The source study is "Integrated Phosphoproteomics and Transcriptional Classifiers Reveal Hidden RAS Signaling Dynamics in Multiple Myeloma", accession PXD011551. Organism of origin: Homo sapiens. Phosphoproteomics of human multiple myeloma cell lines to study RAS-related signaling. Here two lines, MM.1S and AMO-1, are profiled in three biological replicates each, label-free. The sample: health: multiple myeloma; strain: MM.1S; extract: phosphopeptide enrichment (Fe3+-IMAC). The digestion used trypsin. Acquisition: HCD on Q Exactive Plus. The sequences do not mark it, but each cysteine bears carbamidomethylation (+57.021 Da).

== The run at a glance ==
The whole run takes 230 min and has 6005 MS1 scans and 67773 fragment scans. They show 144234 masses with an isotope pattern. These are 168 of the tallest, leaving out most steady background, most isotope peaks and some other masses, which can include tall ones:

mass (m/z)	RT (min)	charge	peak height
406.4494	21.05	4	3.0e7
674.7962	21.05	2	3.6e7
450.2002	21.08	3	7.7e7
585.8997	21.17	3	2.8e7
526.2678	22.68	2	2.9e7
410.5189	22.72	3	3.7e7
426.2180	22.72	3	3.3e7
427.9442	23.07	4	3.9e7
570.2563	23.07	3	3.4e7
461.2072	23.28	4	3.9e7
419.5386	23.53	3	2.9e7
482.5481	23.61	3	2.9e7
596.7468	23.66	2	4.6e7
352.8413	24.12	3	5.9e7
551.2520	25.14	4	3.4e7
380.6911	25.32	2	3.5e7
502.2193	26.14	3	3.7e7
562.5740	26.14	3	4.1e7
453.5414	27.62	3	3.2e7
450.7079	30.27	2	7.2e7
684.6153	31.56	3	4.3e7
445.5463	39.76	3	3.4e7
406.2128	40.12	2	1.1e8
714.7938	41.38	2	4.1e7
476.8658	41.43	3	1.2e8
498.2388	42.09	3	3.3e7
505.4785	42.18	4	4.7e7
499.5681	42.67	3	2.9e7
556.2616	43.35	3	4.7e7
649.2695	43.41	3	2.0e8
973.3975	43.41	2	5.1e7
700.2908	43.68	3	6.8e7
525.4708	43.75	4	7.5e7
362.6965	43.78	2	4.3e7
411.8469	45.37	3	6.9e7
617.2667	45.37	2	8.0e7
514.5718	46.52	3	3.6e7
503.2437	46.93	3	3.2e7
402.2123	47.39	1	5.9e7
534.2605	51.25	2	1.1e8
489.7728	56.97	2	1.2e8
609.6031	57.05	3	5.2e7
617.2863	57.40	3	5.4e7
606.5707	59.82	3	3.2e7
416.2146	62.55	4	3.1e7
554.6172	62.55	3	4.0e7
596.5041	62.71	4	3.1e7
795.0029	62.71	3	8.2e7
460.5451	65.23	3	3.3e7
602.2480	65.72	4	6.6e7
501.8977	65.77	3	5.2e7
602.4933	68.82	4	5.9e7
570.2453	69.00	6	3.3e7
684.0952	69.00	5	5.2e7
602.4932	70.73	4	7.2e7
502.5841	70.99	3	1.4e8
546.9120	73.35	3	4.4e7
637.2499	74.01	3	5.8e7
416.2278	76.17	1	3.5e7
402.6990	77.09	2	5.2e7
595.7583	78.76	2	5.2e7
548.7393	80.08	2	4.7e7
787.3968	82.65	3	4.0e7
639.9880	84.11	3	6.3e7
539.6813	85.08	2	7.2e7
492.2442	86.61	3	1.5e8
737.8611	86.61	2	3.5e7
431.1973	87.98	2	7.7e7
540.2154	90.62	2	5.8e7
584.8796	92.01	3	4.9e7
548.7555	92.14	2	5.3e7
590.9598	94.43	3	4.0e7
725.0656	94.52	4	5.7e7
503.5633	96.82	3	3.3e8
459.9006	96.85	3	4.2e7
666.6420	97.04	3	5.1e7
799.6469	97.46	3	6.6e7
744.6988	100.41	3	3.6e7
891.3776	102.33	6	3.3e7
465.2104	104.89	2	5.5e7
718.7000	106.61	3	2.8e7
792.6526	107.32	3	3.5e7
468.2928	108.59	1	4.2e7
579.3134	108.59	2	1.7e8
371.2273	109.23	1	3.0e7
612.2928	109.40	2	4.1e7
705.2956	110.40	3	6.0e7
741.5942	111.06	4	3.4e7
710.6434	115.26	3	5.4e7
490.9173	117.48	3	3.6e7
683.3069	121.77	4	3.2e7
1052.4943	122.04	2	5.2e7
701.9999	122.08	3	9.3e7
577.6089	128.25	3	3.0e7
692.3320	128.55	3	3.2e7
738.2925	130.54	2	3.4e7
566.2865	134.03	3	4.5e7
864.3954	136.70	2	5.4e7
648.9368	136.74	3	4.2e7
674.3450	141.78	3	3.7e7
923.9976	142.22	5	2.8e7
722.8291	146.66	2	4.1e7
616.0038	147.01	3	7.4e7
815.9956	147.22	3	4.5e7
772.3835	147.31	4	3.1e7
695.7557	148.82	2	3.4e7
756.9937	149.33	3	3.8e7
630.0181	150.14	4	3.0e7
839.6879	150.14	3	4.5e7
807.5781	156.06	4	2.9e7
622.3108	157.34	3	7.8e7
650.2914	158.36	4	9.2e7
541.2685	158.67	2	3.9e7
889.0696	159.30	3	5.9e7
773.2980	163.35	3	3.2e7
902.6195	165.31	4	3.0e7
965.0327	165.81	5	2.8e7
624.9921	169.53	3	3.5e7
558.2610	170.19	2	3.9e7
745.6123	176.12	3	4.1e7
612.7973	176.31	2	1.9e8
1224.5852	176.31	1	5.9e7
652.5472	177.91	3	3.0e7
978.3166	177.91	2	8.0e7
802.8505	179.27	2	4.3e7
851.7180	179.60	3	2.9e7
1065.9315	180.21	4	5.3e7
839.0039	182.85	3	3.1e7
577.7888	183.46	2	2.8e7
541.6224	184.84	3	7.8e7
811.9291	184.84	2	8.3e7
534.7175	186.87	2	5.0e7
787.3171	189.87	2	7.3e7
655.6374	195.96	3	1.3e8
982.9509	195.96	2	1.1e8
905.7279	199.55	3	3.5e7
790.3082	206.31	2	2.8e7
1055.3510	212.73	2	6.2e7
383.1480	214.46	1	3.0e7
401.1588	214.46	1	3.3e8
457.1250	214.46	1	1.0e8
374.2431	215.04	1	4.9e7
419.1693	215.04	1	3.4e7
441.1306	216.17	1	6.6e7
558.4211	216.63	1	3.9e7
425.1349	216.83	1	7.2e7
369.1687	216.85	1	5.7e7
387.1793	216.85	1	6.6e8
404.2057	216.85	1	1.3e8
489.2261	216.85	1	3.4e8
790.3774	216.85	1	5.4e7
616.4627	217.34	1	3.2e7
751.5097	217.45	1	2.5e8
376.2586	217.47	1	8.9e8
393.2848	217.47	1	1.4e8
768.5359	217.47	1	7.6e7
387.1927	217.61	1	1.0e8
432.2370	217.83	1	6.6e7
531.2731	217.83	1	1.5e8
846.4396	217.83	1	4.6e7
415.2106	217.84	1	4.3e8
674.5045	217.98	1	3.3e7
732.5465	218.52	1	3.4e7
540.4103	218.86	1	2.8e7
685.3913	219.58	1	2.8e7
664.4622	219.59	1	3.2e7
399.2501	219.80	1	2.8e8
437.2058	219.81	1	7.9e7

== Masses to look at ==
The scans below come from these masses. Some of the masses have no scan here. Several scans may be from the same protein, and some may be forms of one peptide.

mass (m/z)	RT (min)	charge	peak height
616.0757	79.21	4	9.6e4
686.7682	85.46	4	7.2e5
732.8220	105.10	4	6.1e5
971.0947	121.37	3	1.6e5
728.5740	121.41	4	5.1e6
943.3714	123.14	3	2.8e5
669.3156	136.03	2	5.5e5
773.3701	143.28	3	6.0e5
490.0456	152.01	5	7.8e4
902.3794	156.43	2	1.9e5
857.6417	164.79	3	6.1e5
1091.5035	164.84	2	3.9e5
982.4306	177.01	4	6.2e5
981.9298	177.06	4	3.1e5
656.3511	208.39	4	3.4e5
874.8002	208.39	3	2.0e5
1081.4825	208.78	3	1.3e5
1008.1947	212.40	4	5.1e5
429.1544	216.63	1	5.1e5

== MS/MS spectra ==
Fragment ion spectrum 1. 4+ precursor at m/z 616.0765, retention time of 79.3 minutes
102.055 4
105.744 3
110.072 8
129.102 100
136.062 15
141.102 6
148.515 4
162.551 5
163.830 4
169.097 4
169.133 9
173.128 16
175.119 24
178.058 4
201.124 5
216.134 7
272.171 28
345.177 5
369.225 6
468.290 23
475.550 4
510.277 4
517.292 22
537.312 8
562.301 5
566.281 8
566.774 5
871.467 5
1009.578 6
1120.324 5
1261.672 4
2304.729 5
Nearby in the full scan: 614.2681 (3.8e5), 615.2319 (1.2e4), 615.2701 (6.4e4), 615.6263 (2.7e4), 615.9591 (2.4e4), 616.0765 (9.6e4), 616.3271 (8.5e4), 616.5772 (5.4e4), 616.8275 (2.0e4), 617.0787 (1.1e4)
Labelled peaks:
175.119 → y1 +R
272.171 → y2 +P
369.225 → y3 +P
102.055 → imm(E)
Peptide call: KVLS[+79.9663]LKQLLFPAEEDNGAGPPR at M+2
ID confidence: tentative

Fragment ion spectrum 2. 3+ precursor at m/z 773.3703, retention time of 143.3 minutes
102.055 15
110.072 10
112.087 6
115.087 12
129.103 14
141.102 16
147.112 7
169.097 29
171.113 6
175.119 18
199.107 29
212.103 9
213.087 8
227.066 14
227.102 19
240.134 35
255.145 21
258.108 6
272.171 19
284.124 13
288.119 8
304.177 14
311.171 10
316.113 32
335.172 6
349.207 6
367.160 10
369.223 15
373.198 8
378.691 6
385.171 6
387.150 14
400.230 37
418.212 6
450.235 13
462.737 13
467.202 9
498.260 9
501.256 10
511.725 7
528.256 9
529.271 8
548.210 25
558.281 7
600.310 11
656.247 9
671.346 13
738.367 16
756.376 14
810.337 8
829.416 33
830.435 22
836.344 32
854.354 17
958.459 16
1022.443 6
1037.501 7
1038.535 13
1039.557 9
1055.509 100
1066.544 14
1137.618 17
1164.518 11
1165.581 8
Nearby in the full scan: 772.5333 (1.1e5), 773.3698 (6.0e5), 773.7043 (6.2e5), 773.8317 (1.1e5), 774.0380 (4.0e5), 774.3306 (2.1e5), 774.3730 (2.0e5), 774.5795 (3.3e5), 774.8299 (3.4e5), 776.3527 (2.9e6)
Labelled peaks:
175.119 → y1 +R
272.171 → y2 +P
400.230 → y4 +GA
529.271 → y5 +E
600.310 → y6 +A
671.346 → y7 +A
829.416 → y9 +GT
958.459 → y10 +E
1055.509 → y11 +P
528.256 → y11^2
304.177 → b2 +RF
854.354 → b7
1022.443 → b9 +PA
511.725 → b9^2
1164.518 → b11 +AA
255.145 → y2-NH3
1037.501 → y11-H2O
373.198 → b3-H3PO4
501.256 → b4-H3PO4
558.281 → b5-H3PO4
756.376 → b7-H3PO4
836.344 → b7-H2O
378.691 → b7-H3PO4^2
467.202 → b8-H2O^2
462.737 → b9-H3PO4^2
498.260 → b10-H3PO4^2
1066.544 → b11-H3PO4
141.102 → internal PA-CO
169.097 → internal PA
171.113 → internal AV
199.107 → internal PT
227.102 → internal PE
240.134 → internal PAA
258.108 → internal AEG
284.124 → internal PEG
288.119 → internal EGT
311.171 → internal PAAA
385.171 → internal PEGT
102.055 → imm(E)
112.087 → imm(R-NH3)
Peptide call: RFS[+79.9663]QGPTPAAAVPEGTAAEGAPR
ID confidence: firm

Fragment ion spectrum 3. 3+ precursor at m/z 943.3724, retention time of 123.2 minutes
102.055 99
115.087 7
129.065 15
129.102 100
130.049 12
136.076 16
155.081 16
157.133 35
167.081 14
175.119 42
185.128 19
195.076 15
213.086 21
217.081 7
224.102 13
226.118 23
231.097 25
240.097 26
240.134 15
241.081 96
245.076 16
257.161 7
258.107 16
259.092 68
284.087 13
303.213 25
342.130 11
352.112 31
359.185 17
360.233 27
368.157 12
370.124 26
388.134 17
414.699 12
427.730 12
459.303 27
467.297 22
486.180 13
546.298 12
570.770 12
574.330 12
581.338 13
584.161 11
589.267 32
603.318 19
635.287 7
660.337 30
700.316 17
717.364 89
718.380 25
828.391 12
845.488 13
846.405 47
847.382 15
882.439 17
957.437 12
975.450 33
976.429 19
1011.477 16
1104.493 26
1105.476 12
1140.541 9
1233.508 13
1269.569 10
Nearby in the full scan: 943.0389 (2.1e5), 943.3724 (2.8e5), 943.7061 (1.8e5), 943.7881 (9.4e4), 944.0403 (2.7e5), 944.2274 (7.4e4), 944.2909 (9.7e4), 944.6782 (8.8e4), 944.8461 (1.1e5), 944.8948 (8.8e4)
Labelled peaks:
303.213 → y2 +RK
546.298 → y5 +GGE
603.318 → y6 +G
660.337 → y7 +G
717.364 → y8 +G
359.185 → y8^2
846.405 → y9 +E
975.450 → y10 +E
1104.493 → y11 +E
257.161 → b3 +KAG
467.297 → b5 +PL
581.338 → b7 +GG
129.102 → y1-H2O
828.391 → y9-H2O
414.699 → y9-H2O^2
957.437 → y10-H2O
240.134 → b3-NH3
226.118 → internal AGP
370.124 → internal EEE-H2O
388.134 → internal EEE
102.055 → imm(E)
136.076 → imm(Y)
Peptide call: KAGPLGGS[+79.9663]SY[+79.9663]EEEEEEEEGGGGGERK at M+1
ID confidence: speculative
Next best: KAGPLGGS[+79.9663]S[+79.9663]YEEEEEEEEGGGGGERK at M+1 (speculative); KAGPLGGSS[+79.9663]Y[+79.9663]EEEEEEEEGGGGGERK at M+1 (speculative)
The fragments leave the site open.

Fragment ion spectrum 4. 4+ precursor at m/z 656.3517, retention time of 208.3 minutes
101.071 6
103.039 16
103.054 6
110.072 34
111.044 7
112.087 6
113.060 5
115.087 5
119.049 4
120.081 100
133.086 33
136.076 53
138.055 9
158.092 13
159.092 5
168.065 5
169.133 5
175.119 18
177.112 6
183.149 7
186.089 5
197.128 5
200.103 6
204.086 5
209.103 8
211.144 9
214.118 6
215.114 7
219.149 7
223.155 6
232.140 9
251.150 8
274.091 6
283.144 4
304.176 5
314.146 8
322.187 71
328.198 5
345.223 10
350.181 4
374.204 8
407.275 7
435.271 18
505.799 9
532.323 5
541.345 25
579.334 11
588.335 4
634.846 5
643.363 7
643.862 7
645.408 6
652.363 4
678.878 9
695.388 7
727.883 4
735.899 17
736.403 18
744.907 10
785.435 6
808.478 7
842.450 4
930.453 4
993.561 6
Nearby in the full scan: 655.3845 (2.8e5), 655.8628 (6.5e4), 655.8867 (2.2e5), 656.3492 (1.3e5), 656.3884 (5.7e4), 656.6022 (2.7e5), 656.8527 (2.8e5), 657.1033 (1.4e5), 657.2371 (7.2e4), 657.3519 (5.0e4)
Labelled peaks:
175.119 → y1 +R
232.140 → y2 +G
345.223 → y3 +L
541.345 → y5 +PV
322.187 → b3 +IAH
435.271 → b4 +I
532.323 → b5 +P
645.408 → b6 +L
808.478 → b7 +Y
158.092 → y1-NH3
215.114 → y2-NH3
328.198 → y3-NH3
505.799 → y9-H3PO4^2
579.334 → y10-H3PO4^2
643.363 → y11-H3PO4^2
678.878 → y12-H3PO4^2
735.899 → y13-H3PO4^2
785.435 → y14-H3PO4^2
304.176 → b3-H2O
407.275 → a4
169.133 → internal PV-CO
183.149 → internal IP-CO
186.089 → internal NA
197.128 → internal PV
200.103 → internal AQ
209.103 → internal AH
211.144 → internal IP
214.118 → internal VN
223.155 → internal HI-CO
251.150 → internal HI
314.146 → internal NAQ
374.204 → internal PLY
101.071 → imm(Q)
110.072 → imm(H)
112.087 → imm(R-NH3)
120.081 → imm(F)
136.076 → imm(Y)
643.862 → y11-H3PO4^2 iso1
736.403 → y13-H3PO4^2 iso1
Peptide call: IAHIPLYFVNAQFPRFS[+79.9663]PVLGR
ID confidence: firm

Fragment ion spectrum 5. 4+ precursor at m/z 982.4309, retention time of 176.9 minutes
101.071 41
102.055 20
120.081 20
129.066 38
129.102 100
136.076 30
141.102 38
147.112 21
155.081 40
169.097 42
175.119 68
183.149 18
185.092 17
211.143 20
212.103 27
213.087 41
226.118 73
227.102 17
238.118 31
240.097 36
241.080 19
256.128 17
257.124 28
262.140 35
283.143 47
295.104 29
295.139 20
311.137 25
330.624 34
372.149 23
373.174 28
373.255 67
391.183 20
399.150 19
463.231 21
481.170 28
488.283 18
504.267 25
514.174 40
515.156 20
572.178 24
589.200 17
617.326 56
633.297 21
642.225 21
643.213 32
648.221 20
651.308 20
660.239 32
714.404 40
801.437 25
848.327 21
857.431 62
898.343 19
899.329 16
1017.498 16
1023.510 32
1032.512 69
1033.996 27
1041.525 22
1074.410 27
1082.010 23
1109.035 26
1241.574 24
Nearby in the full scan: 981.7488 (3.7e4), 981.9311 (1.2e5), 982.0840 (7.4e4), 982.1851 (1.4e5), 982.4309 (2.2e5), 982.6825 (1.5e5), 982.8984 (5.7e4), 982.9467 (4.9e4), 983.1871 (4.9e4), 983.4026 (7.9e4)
Labelled peaks:
175.119 → y1 +R
373.255 → y3 +VV
488.283 → y4 +D
617.326 → y5 +E
857.431 → y15^2
372.149 → b3 +QEN
589.200 → b5 +CG
660.239 → b6 +A
1032.512 → y19-H3PO4^2
240.097 → b2-H2O
241.080 → b2-NH3
514.174 → b4-H2O
515.156 → b4-NH3
572.178 → b5-NH3
642.225 → b6-H2O
643.213 → b6-NH3
898.343 → b8-H2O
899.329 → b8-NH3
101.071 → a1
212.103 → internal GPG
226.118 → internal PAG
238.118 → internal PGT-H2O
256.128 → internal PGT
257.124 → internal GAQ
102.055 → imm(E)
Peptide call: QENCGAQQVPAGPGTST[+79.9663]PPSS[+79.9663]PVRTCGPLTDEDVVR at M+2
ID confidence: speculative
Next best: QENCGAQQVPAGPGTS[+79.9663]TPPSS[+79.9663]PVRTCGPLTDEDVVR at M+2 (speculative); QENCGAQQVPAGPGTST[+79.9663]PPS[+79.9663]SPVRTCGPLTDEDVVR at M+2 (speculative); QENCGAQQVPAGPGT[+79.9663]STPPSS[+79.9663]PVRTCGPLTDEDVVR at M+2 (speculative)
The fragments leave the site open.

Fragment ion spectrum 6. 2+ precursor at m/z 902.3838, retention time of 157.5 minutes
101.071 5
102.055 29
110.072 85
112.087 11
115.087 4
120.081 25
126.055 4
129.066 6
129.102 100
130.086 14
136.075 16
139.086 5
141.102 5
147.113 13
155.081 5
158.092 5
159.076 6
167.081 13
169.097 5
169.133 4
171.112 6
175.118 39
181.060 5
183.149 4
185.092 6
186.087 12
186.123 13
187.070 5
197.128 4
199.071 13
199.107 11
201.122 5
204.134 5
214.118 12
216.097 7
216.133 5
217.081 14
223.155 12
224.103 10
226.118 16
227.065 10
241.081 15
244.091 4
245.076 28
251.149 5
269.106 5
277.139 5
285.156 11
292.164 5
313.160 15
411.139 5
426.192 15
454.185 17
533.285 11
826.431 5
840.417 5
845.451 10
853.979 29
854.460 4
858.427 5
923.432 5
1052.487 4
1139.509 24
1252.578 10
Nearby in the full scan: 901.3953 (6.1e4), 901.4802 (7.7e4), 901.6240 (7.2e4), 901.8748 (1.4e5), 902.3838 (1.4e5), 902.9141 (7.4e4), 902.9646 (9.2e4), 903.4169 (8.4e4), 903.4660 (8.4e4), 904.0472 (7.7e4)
Labelled peaks: -
Peptide call: no reliable match

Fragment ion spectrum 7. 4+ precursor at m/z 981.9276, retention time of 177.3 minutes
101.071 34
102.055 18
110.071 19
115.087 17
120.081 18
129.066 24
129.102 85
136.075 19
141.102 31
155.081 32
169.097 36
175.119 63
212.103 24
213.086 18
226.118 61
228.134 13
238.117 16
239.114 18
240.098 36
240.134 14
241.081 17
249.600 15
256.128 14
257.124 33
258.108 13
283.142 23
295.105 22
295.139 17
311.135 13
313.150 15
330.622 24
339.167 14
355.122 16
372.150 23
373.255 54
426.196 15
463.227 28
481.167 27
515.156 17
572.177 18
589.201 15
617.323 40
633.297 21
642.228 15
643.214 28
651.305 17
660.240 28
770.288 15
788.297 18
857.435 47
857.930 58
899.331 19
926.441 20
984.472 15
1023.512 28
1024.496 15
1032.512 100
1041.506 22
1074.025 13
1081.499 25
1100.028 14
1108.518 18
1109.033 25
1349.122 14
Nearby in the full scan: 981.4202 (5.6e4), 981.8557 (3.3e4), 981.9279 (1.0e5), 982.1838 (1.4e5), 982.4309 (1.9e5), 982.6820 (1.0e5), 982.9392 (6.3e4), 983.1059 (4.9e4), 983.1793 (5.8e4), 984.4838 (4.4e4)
Labelled peaks:
175.119 → y1 +R
373.255 → y3 +VV
617.323 → y5 +ED
857.435 → y15^2
1081.499 → y19^2
258.108 → b2 +QE
372.150 → b3 +N
589.201 → b5 +CG
660.240 → b6 +A
788.297 → b7 +Q
1032.512 → y19-H3PO4^2
240.098 → b2-H2O
241.081 → b2-NH3
355.122 → b3-NH3
515.156 → b4-NH3
572.177 → b5-NH3
642.228 → b6-H2O
643.214 → b6-NH3
770.288 → b7-H2O
899.331 → b8-NH3
101.071 → a1
212.103 → internal GPG
226.118 → internal PAG
238.117 → internal PGT-H2O
256.128 → internal PGT
257.124 → internal GAQ
313.150 → internal GPGT
102.055 → imm(E)
857.930 → y15^2 iso1
Peptide call: QENCGAQQVPAGPGTST[+79.9663]PPSS[+79.9663]PVRTCGPLTDEDVVR
ID confidence: tentative
Next best: QENCGAQQVPAGPGTS[+79.9663]TPPSS[+79.9663]PVRTCGPLTDEDVVR (speculative); QENCGAQQVPAGPGT[+79.9663]STPPSS[+79.9663]PVRTCGPLTDEDVVR (speculative); QENCGAQQVPAGPGTST[+79.9663]PPS[+79.9663]SPVRTCGPLTDEDVVR (speculative)
The fragments leave the site open.

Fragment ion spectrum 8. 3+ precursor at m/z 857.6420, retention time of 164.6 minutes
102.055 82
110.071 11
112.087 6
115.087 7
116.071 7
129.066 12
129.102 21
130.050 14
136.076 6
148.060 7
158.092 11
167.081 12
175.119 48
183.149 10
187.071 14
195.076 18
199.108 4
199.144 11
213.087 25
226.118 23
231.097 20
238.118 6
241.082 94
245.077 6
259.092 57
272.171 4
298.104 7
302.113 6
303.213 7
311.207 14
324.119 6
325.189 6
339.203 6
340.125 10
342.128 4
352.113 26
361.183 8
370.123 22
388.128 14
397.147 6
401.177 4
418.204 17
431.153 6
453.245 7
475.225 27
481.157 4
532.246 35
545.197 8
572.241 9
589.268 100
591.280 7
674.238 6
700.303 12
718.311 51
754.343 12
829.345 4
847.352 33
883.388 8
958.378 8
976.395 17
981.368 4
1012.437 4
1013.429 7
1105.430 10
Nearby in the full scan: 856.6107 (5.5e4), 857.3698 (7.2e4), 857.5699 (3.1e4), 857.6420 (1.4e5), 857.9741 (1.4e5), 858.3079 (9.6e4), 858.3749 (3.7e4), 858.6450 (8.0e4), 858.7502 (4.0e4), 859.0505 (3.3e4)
Labelled peaks:
175.119 → y1 +R
361.183 → y3 +GE
418.204 → y4 +G
475.225 → y5 +G
238.118 → y5^2
532.246 → y6 +G
589.268 → y7 +G
718.311 → y8 +E
847.352 → y9 +E
976.395 → y10 +E
1105.430 → y11 +E
129.066 → b2 +AG
226.118 → b3 +P
339.203 → b4 +L
453.245 → b6 +GG
158.092 → y1-NH3
401.177 → y4-NH3
572.241 → y7-NH3
700.303 → y8-H2O
829.345 → y9-H2O
958.378 → y10-H2O
981.368 → b10-H3PO4
311.207 → a4
187.071 → internal EG
231.097 → internal EE-CO
241.082 → internal EE-H2O
259.092 → internal EE
325.189 → internal GPLG
102.055 → imm(E)
112.087 → imm(R-NH3)
136.076 → imm(Y)
Peptide call: AGPLGGS[+79.9663]S[+79.9663]YEEEEEEEEGGGGGER
ID confidence: tentative
Next best: AGPLGGSS[+79.9663]Y[+79.9663]EEEEEEEEGGGGGER (speculative); AGPLGGS[+79.9663]SY[+79.9663]EEEEEEEEGGGGGER (speculative)
The fragments leave the site open.

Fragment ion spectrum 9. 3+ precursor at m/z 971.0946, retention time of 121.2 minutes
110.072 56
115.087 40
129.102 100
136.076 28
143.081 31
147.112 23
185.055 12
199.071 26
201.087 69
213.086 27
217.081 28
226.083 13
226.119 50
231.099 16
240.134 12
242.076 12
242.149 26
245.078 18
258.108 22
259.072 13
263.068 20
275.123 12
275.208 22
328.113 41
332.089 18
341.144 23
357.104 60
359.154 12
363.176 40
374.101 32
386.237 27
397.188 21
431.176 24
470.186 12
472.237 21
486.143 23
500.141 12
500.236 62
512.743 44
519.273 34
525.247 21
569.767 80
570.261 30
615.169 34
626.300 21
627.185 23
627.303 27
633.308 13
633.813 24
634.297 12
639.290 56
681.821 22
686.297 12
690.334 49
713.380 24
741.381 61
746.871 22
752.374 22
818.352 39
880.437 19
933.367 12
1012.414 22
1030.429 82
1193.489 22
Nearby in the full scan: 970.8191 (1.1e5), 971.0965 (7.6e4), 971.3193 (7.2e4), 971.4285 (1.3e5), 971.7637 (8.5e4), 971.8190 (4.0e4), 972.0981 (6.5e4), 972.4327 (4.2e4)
Labelled peaks:
147.112 → y1 +K
275.208 → y2 +K
519.273 → y4 +DE
634.297 → y5 +D
242.149 → b3 +AGI
741.381 → b7
633.308 → b12^2
690.334 → b13^2 +N
746.871 → b14^2 +L
129.102 → y1-H2O
386.237 → y3-H2O
818.352 → y7-H3PO4
933.367 → y8-H3PO4
1030.429 → y9-H3PO4
1193.489 → y10-H3PO4
525.247 → b10-NH3^2
681.821 → b13-NH3^2
713.380 → a7
328.113 → internal PDD
363.176 → internal PQH
397.188 → internal PPMA
500.236 → internal PQHH
639.290 → internal PPMAQN
110.072 → imm(H)
136.076 → imm(Y)
Peptide call: AGIPQHHPPMAQNLQYPDDS[+79.9663]DDEKK
ID confidence: firm

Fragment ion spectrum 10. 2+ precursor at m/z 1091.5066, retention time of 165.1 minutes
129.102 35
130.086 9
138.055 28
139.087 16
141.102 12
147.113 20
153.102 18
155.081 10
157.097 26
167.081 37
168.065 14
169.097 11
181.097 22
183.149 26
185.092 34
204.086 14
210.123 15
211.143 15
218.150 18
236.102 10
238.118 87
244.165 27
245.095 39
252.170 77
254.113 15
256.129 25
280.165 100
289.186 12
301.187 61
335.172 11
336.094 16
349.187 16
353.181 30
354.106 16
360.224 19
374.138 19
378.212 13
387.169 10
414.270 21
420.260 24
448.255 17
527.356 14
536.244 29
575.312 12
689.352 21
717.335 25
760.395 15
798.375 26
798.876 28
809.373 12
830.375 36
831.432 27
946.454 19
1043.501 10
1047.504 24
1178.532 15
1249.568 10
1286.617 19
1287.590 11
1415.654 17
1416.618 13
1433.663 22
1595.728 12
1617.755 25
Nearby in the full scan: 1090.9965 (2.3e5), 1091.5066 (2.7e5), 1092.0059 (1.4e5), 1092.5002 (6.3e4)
Labelled peaks: -
Peptide call: unassigned

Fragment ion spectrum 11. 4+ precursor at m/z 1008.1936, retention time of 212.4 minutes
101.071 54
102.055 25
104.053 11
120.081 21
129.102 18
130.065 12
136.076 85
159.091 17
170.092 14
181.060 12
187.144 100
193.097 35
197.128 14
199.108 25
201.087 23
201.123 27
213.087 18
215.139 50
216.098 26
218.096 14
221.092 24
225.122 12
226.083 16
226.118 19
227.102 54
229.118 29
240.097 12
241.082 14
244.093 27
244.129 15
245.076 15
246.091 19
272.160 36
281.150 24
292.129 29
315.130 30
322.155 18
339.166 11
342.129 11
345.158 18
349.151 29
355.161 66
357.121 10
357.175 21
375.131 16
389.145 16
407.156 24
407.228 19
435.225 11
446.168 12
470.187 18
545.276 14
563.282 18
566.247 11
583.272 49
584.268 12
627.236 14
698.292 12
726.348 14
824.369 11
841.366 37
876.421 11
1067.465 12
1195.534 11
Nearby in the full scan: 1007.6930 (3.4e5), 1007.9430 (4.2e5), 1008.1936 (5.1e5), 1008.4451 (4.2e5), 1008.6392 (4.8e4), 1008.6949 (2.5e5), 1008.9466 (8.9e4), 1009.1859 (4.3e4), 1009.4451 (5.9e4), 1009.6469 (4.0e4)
Labelled peaks:
281.150 → y2 +YV
215.139 → b2 +TL
272.160 → b3 +G
435.225 → b4 +Y
563.282 → b5 +Q
726.348 → b6 +Y
841.366 → b7 +D
1067.465 → b9 +PE
1195.534 → b10 +Q
197.128 → b2-H2O
545.276 → b5-H2O
187.144 → a2
407.228 → a4
292.129 → internal GSF
315.130 → internal AEN
342.129 → internal DPE
345.158 → internal NMV
349.151 → internal GYQ
355.161 → internal PEQ
357.121 → internal ENM-H2O
357.175 → internal QLD
375.131 → internal ENM
407.156 → internal QYD
446.168 → internal AENM
470.187 → internal DPEQ
583.272 → internal PEQLD
101.071 → imm(Q)
102.055 → imm(E)
104.053 → imm(M)
120.081 → imm(F)
136.076 → imm(Y)
159.091 → imm(W)
Peptide call: TLGYQYDPEQLDLAENMVS[+79.9663]QNDGSFIS[+79.9663]KKEWYV at M+2
ID confidence: speculative
Next best: TLGYQYDPEQLDLAENMVSQNDGS[+79.9663]FIS[+79.9663]KKEWYV at M+2 (speculative); TLGYQYDPEQLDLAENMVS[+79.9663]QNDGS[+79.9663]FISKKEWYV at M+2 (speculative)
The fragments leave the site open.

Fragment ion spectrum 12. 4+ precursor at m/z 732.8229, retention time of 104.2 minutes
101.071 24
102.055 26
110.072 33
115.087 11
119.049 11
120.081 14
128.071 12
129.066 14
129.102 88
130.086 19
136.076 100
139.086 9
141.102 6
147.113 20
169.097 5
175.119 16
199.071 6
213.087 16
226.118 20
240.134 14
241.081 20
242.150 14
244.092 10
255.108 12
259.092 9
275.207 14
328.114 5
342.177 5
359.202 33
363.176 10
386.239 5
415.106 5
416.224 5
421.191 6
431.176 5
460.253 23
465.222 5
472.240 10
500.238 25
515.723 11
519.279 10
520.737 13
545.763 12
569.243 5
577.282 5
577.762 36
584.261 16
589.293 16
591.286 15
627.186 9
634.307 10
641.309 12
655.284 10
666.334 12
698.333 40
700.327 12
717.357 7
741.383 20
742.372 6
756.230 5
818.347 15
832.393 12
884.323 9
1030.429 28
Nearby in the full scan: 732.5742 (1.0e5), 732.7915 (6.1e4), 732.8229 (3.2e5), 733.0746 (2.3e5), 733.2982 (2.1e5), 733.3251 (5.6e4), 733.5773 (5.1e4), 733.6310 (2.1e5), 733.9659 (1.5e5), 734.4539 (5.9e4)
Labelled peaks:
147.113 → y1 +K
275.207 → y2 +K
519.279 → y4 +DE
634.307 → y5 +D
129.066 → b2 +AG
242.150 → b3 +I
741.383 → b7
577.282 → b11^2
641.309 → b12^2 +Q
698.333 → b13^2 +N
129.102 → y1-H2O
130.086 → y1-NH3
386.239 → y3-H2O
818.347 → y7-H3PO4
1030.429 → y9-H3PO4
515.723 → y9-H3PO4^2
101.071 → a2
328.114 → internal PDD
363.176 → internal PQH
500.238 → internal PQHH
655.284 → internal PPM[+15.9949]AQN
102.055 → imm(E)
110.072 → imm(H)
136.076 → imm(Y)
Peptide call: AGIPQHHPPM[+15.9949]AQNLQYPDDS[+79.9663]DDEKK at M+1
ID confidence: firm

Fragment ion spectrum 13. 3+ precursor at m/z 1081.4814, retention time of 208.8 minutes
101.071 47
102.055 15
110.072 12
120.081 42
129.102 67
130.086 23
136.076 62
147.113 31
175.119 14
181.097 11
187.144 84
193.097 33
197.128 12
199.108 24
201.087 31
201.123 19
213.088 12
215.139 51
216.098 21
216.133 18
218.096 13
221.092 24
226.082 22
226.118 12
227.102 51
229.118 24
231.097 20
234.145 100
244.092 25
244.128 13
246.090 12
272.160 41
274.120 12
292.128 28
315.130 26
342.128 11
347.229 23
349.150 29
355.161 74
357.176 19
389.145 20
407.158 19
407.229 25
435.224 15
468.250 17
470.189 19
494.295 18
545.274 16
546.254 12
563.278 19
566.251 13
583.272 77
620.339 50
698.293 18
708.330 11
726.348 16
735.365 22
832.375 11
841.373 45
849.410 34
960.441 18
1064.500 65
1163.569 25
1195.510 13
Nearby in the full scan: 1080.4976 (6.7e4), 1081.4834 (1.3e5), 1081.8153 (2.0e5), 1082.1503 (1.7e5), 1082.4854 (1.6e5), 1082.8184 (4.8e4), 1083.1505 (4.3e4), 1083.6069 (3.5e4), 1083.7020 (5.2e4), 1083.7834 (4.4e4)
Labelled peaks:
147.113 → y1 +K
234.145 → y2 +S
347.229 → y3 +I
494.295 → y4 +F
215.139 → b2 +TL
272.160 → b3 +G
435.224 → b4 +Y
563.278 → b5 +Q
726.348 → b6 +Y
841.373 → b7 +D
129.102 → y1-H2O
130.086 → y1-NH3
216.133 → y2-H2O
620.339 → y6-H3PO4
735.365 → y7-H3PO4
849.410 → y8-H3PO4
1064.500 → y10-H3PO4
1163.569 → y11-H3PO4
197.128 → b2-H2O
545.274 → b5-H2O
546.254 → b5-NH3
708.330 → b6-H2O
187.144 → a2
407.229 → a4
193.097 → internal GY-CO
199.108 → internal PE-CO
201.087 → internal AE
201.123 → internal IS
213.088 → internal DP
216.098 → internal SQ
218.096 → internal NM-CO
221.092 → internal GY
226.082 → internal EN-H2O
227.102 → internal PE
229.118 → internal LD
244.092 → internal EN
246.090 → internal NM
292.128 → internal YQ
315.130 → internal AEN
342.128 → internal DPE
349.150 → internal GYQ
355.161 → internal PEQ
357.176 → internal QLD
407.158 → internal QYD
470.189 → internal DPEQ
583.272 → internal PEQLD
101.071 → imm(Q)
102.055 → imm(E)
120.081 → imm(F)
136.076 → imm(Y)
Peptide call: TLGYQYDPEQLDLAENMVSQNDGS[+79.9663]FISK
ID confidence: firm

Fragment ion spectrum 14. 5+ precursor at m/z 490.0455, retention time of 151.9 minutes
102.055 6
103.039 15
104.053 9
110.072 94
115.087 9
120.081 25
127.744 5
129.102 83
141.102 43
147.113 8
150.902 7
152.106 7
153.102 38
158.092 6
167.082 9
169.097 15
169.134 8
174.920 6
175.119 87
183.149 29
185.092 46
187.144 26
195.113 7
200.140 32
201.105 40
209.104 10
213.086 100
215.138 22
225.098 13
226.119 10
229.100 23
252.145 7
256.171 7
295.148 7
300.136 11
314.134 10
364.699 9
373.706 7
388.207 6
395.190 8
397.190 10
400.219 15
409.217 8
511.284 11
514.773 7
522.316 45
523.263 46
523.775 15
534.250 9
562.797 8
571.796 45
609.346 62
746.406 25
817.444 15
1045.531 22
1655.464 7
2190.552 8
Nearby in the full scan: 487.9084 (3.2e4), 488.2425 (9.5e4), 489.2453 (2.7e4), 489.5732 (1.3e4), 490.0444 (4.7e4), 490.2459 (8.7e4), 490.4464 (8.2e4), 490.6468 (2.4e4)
Labelled peaks:
175.119 → y1 +R
522.316 → y4 +PLH
609.346 → y5 +S
746.406 → y6 +H
373.706 → y6^2
817.444 → y7 +A
1045.531 → y9 +PM
571.796 → y10^2 +P
200.140 → b2 +AK
158.092 → y1-NH3
295.148 → y2-NH3
364.699 → y6-H2O^2
400.219 → y7-H2O^2
562.797 → y10-H2O^2
511.284 → b5-H3PO4
141.102 → internal PA-CO
167.082 → internal SP-H2O
169.097 → internal PA
185.092 → internal SP
187.144 → internal LT-CO
195.113 → internal PP
201.105 → internal PM-CO
209.104 → internal AH
213.086 → internal PD
215.138 → internal LT
225.098 → internal HS
229.100 → internal PM
300.136 → internal PMA
314.134 → internal TPD
397.190 → internal APPM
534.250 → internal PPMAH
102.055 → imm(E)
104.053 → imm(M)
110.072 → imm(H)
Peptide call: AKS[+79.9663]ELTLTPDPAPPMAHSPLHR
ID confidence: tentative
Next best: AKSELTLT[+79.9663]PDPAPPMAHSPLHR (speculative); AKSELT[+79.9663]LTPDPAPPMAHSPLHR (speculative)
The fragments leave the site open.

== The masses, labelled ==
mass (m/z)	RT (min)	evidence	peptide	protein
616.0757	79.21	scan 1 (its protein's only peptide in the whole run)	KVLS[+79.9663]LKQLLFPAEEDNGAGPPR at M+2 (uncertain)	ARHGEF1, if the peptide is right (rests on one peptide)
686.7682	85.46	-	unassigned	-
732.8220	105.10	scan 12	AGIPQHHPPM[+15.9949]AQNLQYPDDS[+79.9663]DDEKK at M+1	NECTIN1
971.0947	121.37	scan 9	AGIPQHHPPMAQNLQYPDDS[+79.9663]DDEKK	NECTIN1
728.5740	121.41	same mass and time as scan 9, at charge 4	AGIPQHHPPMAQNLQYPDDS[+79.9663]DDEKK	NECTIN1
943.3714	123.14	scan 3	KAGPLGGS[+79.9663]SY[+79.9663]EEEEEEEEGGGGGERK at M+1 (site uncertain)	NECTIN1
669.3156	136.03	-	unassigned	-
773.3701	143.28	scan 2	RFS[+79.9663]QGPTPAAAVPEGTAAEGAPR	DUS3L
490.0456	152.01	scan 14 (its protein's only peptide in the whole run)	AKS[+79.9663]ELTLTPDPAPPMAHSPLHR (site uncertain)	SPHK2 (rests on one peptide)
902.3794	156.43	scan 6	unassigned	-
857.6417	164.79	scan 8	AGPLGGS[+79.9663]S[+79.9663]YEEEEEEEEGGGGGER (site uncertain)	NECTIN1
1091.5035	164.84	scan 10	unassigned	-
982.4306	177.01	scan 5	QENCGAQQVPAGPGTST[+79.9663]PPSS[+79.9663]PVRTCGPLTDEDVVR at M+2 (only a guess)	DUS3L, if the peptide is right
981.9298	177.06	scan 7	QENCGAQQVPAGPGTST[+79.9663]PPSS[+79.9663]PVRTCGPLTDEDVVR (only a guess)	DUS3L, if the peptide is right
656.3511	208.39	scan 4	IAHIPLYFVNAQFPRFS[+79.9663]PVLGR	AAAS
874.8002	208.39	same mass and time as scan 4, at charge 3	IAHIPLYFVNAQFPRFS[+79.9663]PVLGR	AAAS
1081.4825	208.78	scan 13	TLGYQYDPEQLDLAENMVSQNDGS[+79.9663]FISK	NECTIN1
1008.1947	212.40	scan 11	TLGYQYDPEQLDLAENMVS[+79.9663]QNDGSFIS[+79.9663]KKEWYV at M+2 (site uncertain)	NECTIN1
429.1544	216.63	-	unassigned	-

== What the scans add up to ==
- Scans 3, 8, 9, 11, 12 and 13: 5 peptides of Nectin-1 (NECTIN1, Q15223). These scans cover residues 403-452 and 485-517 of its 517 residues.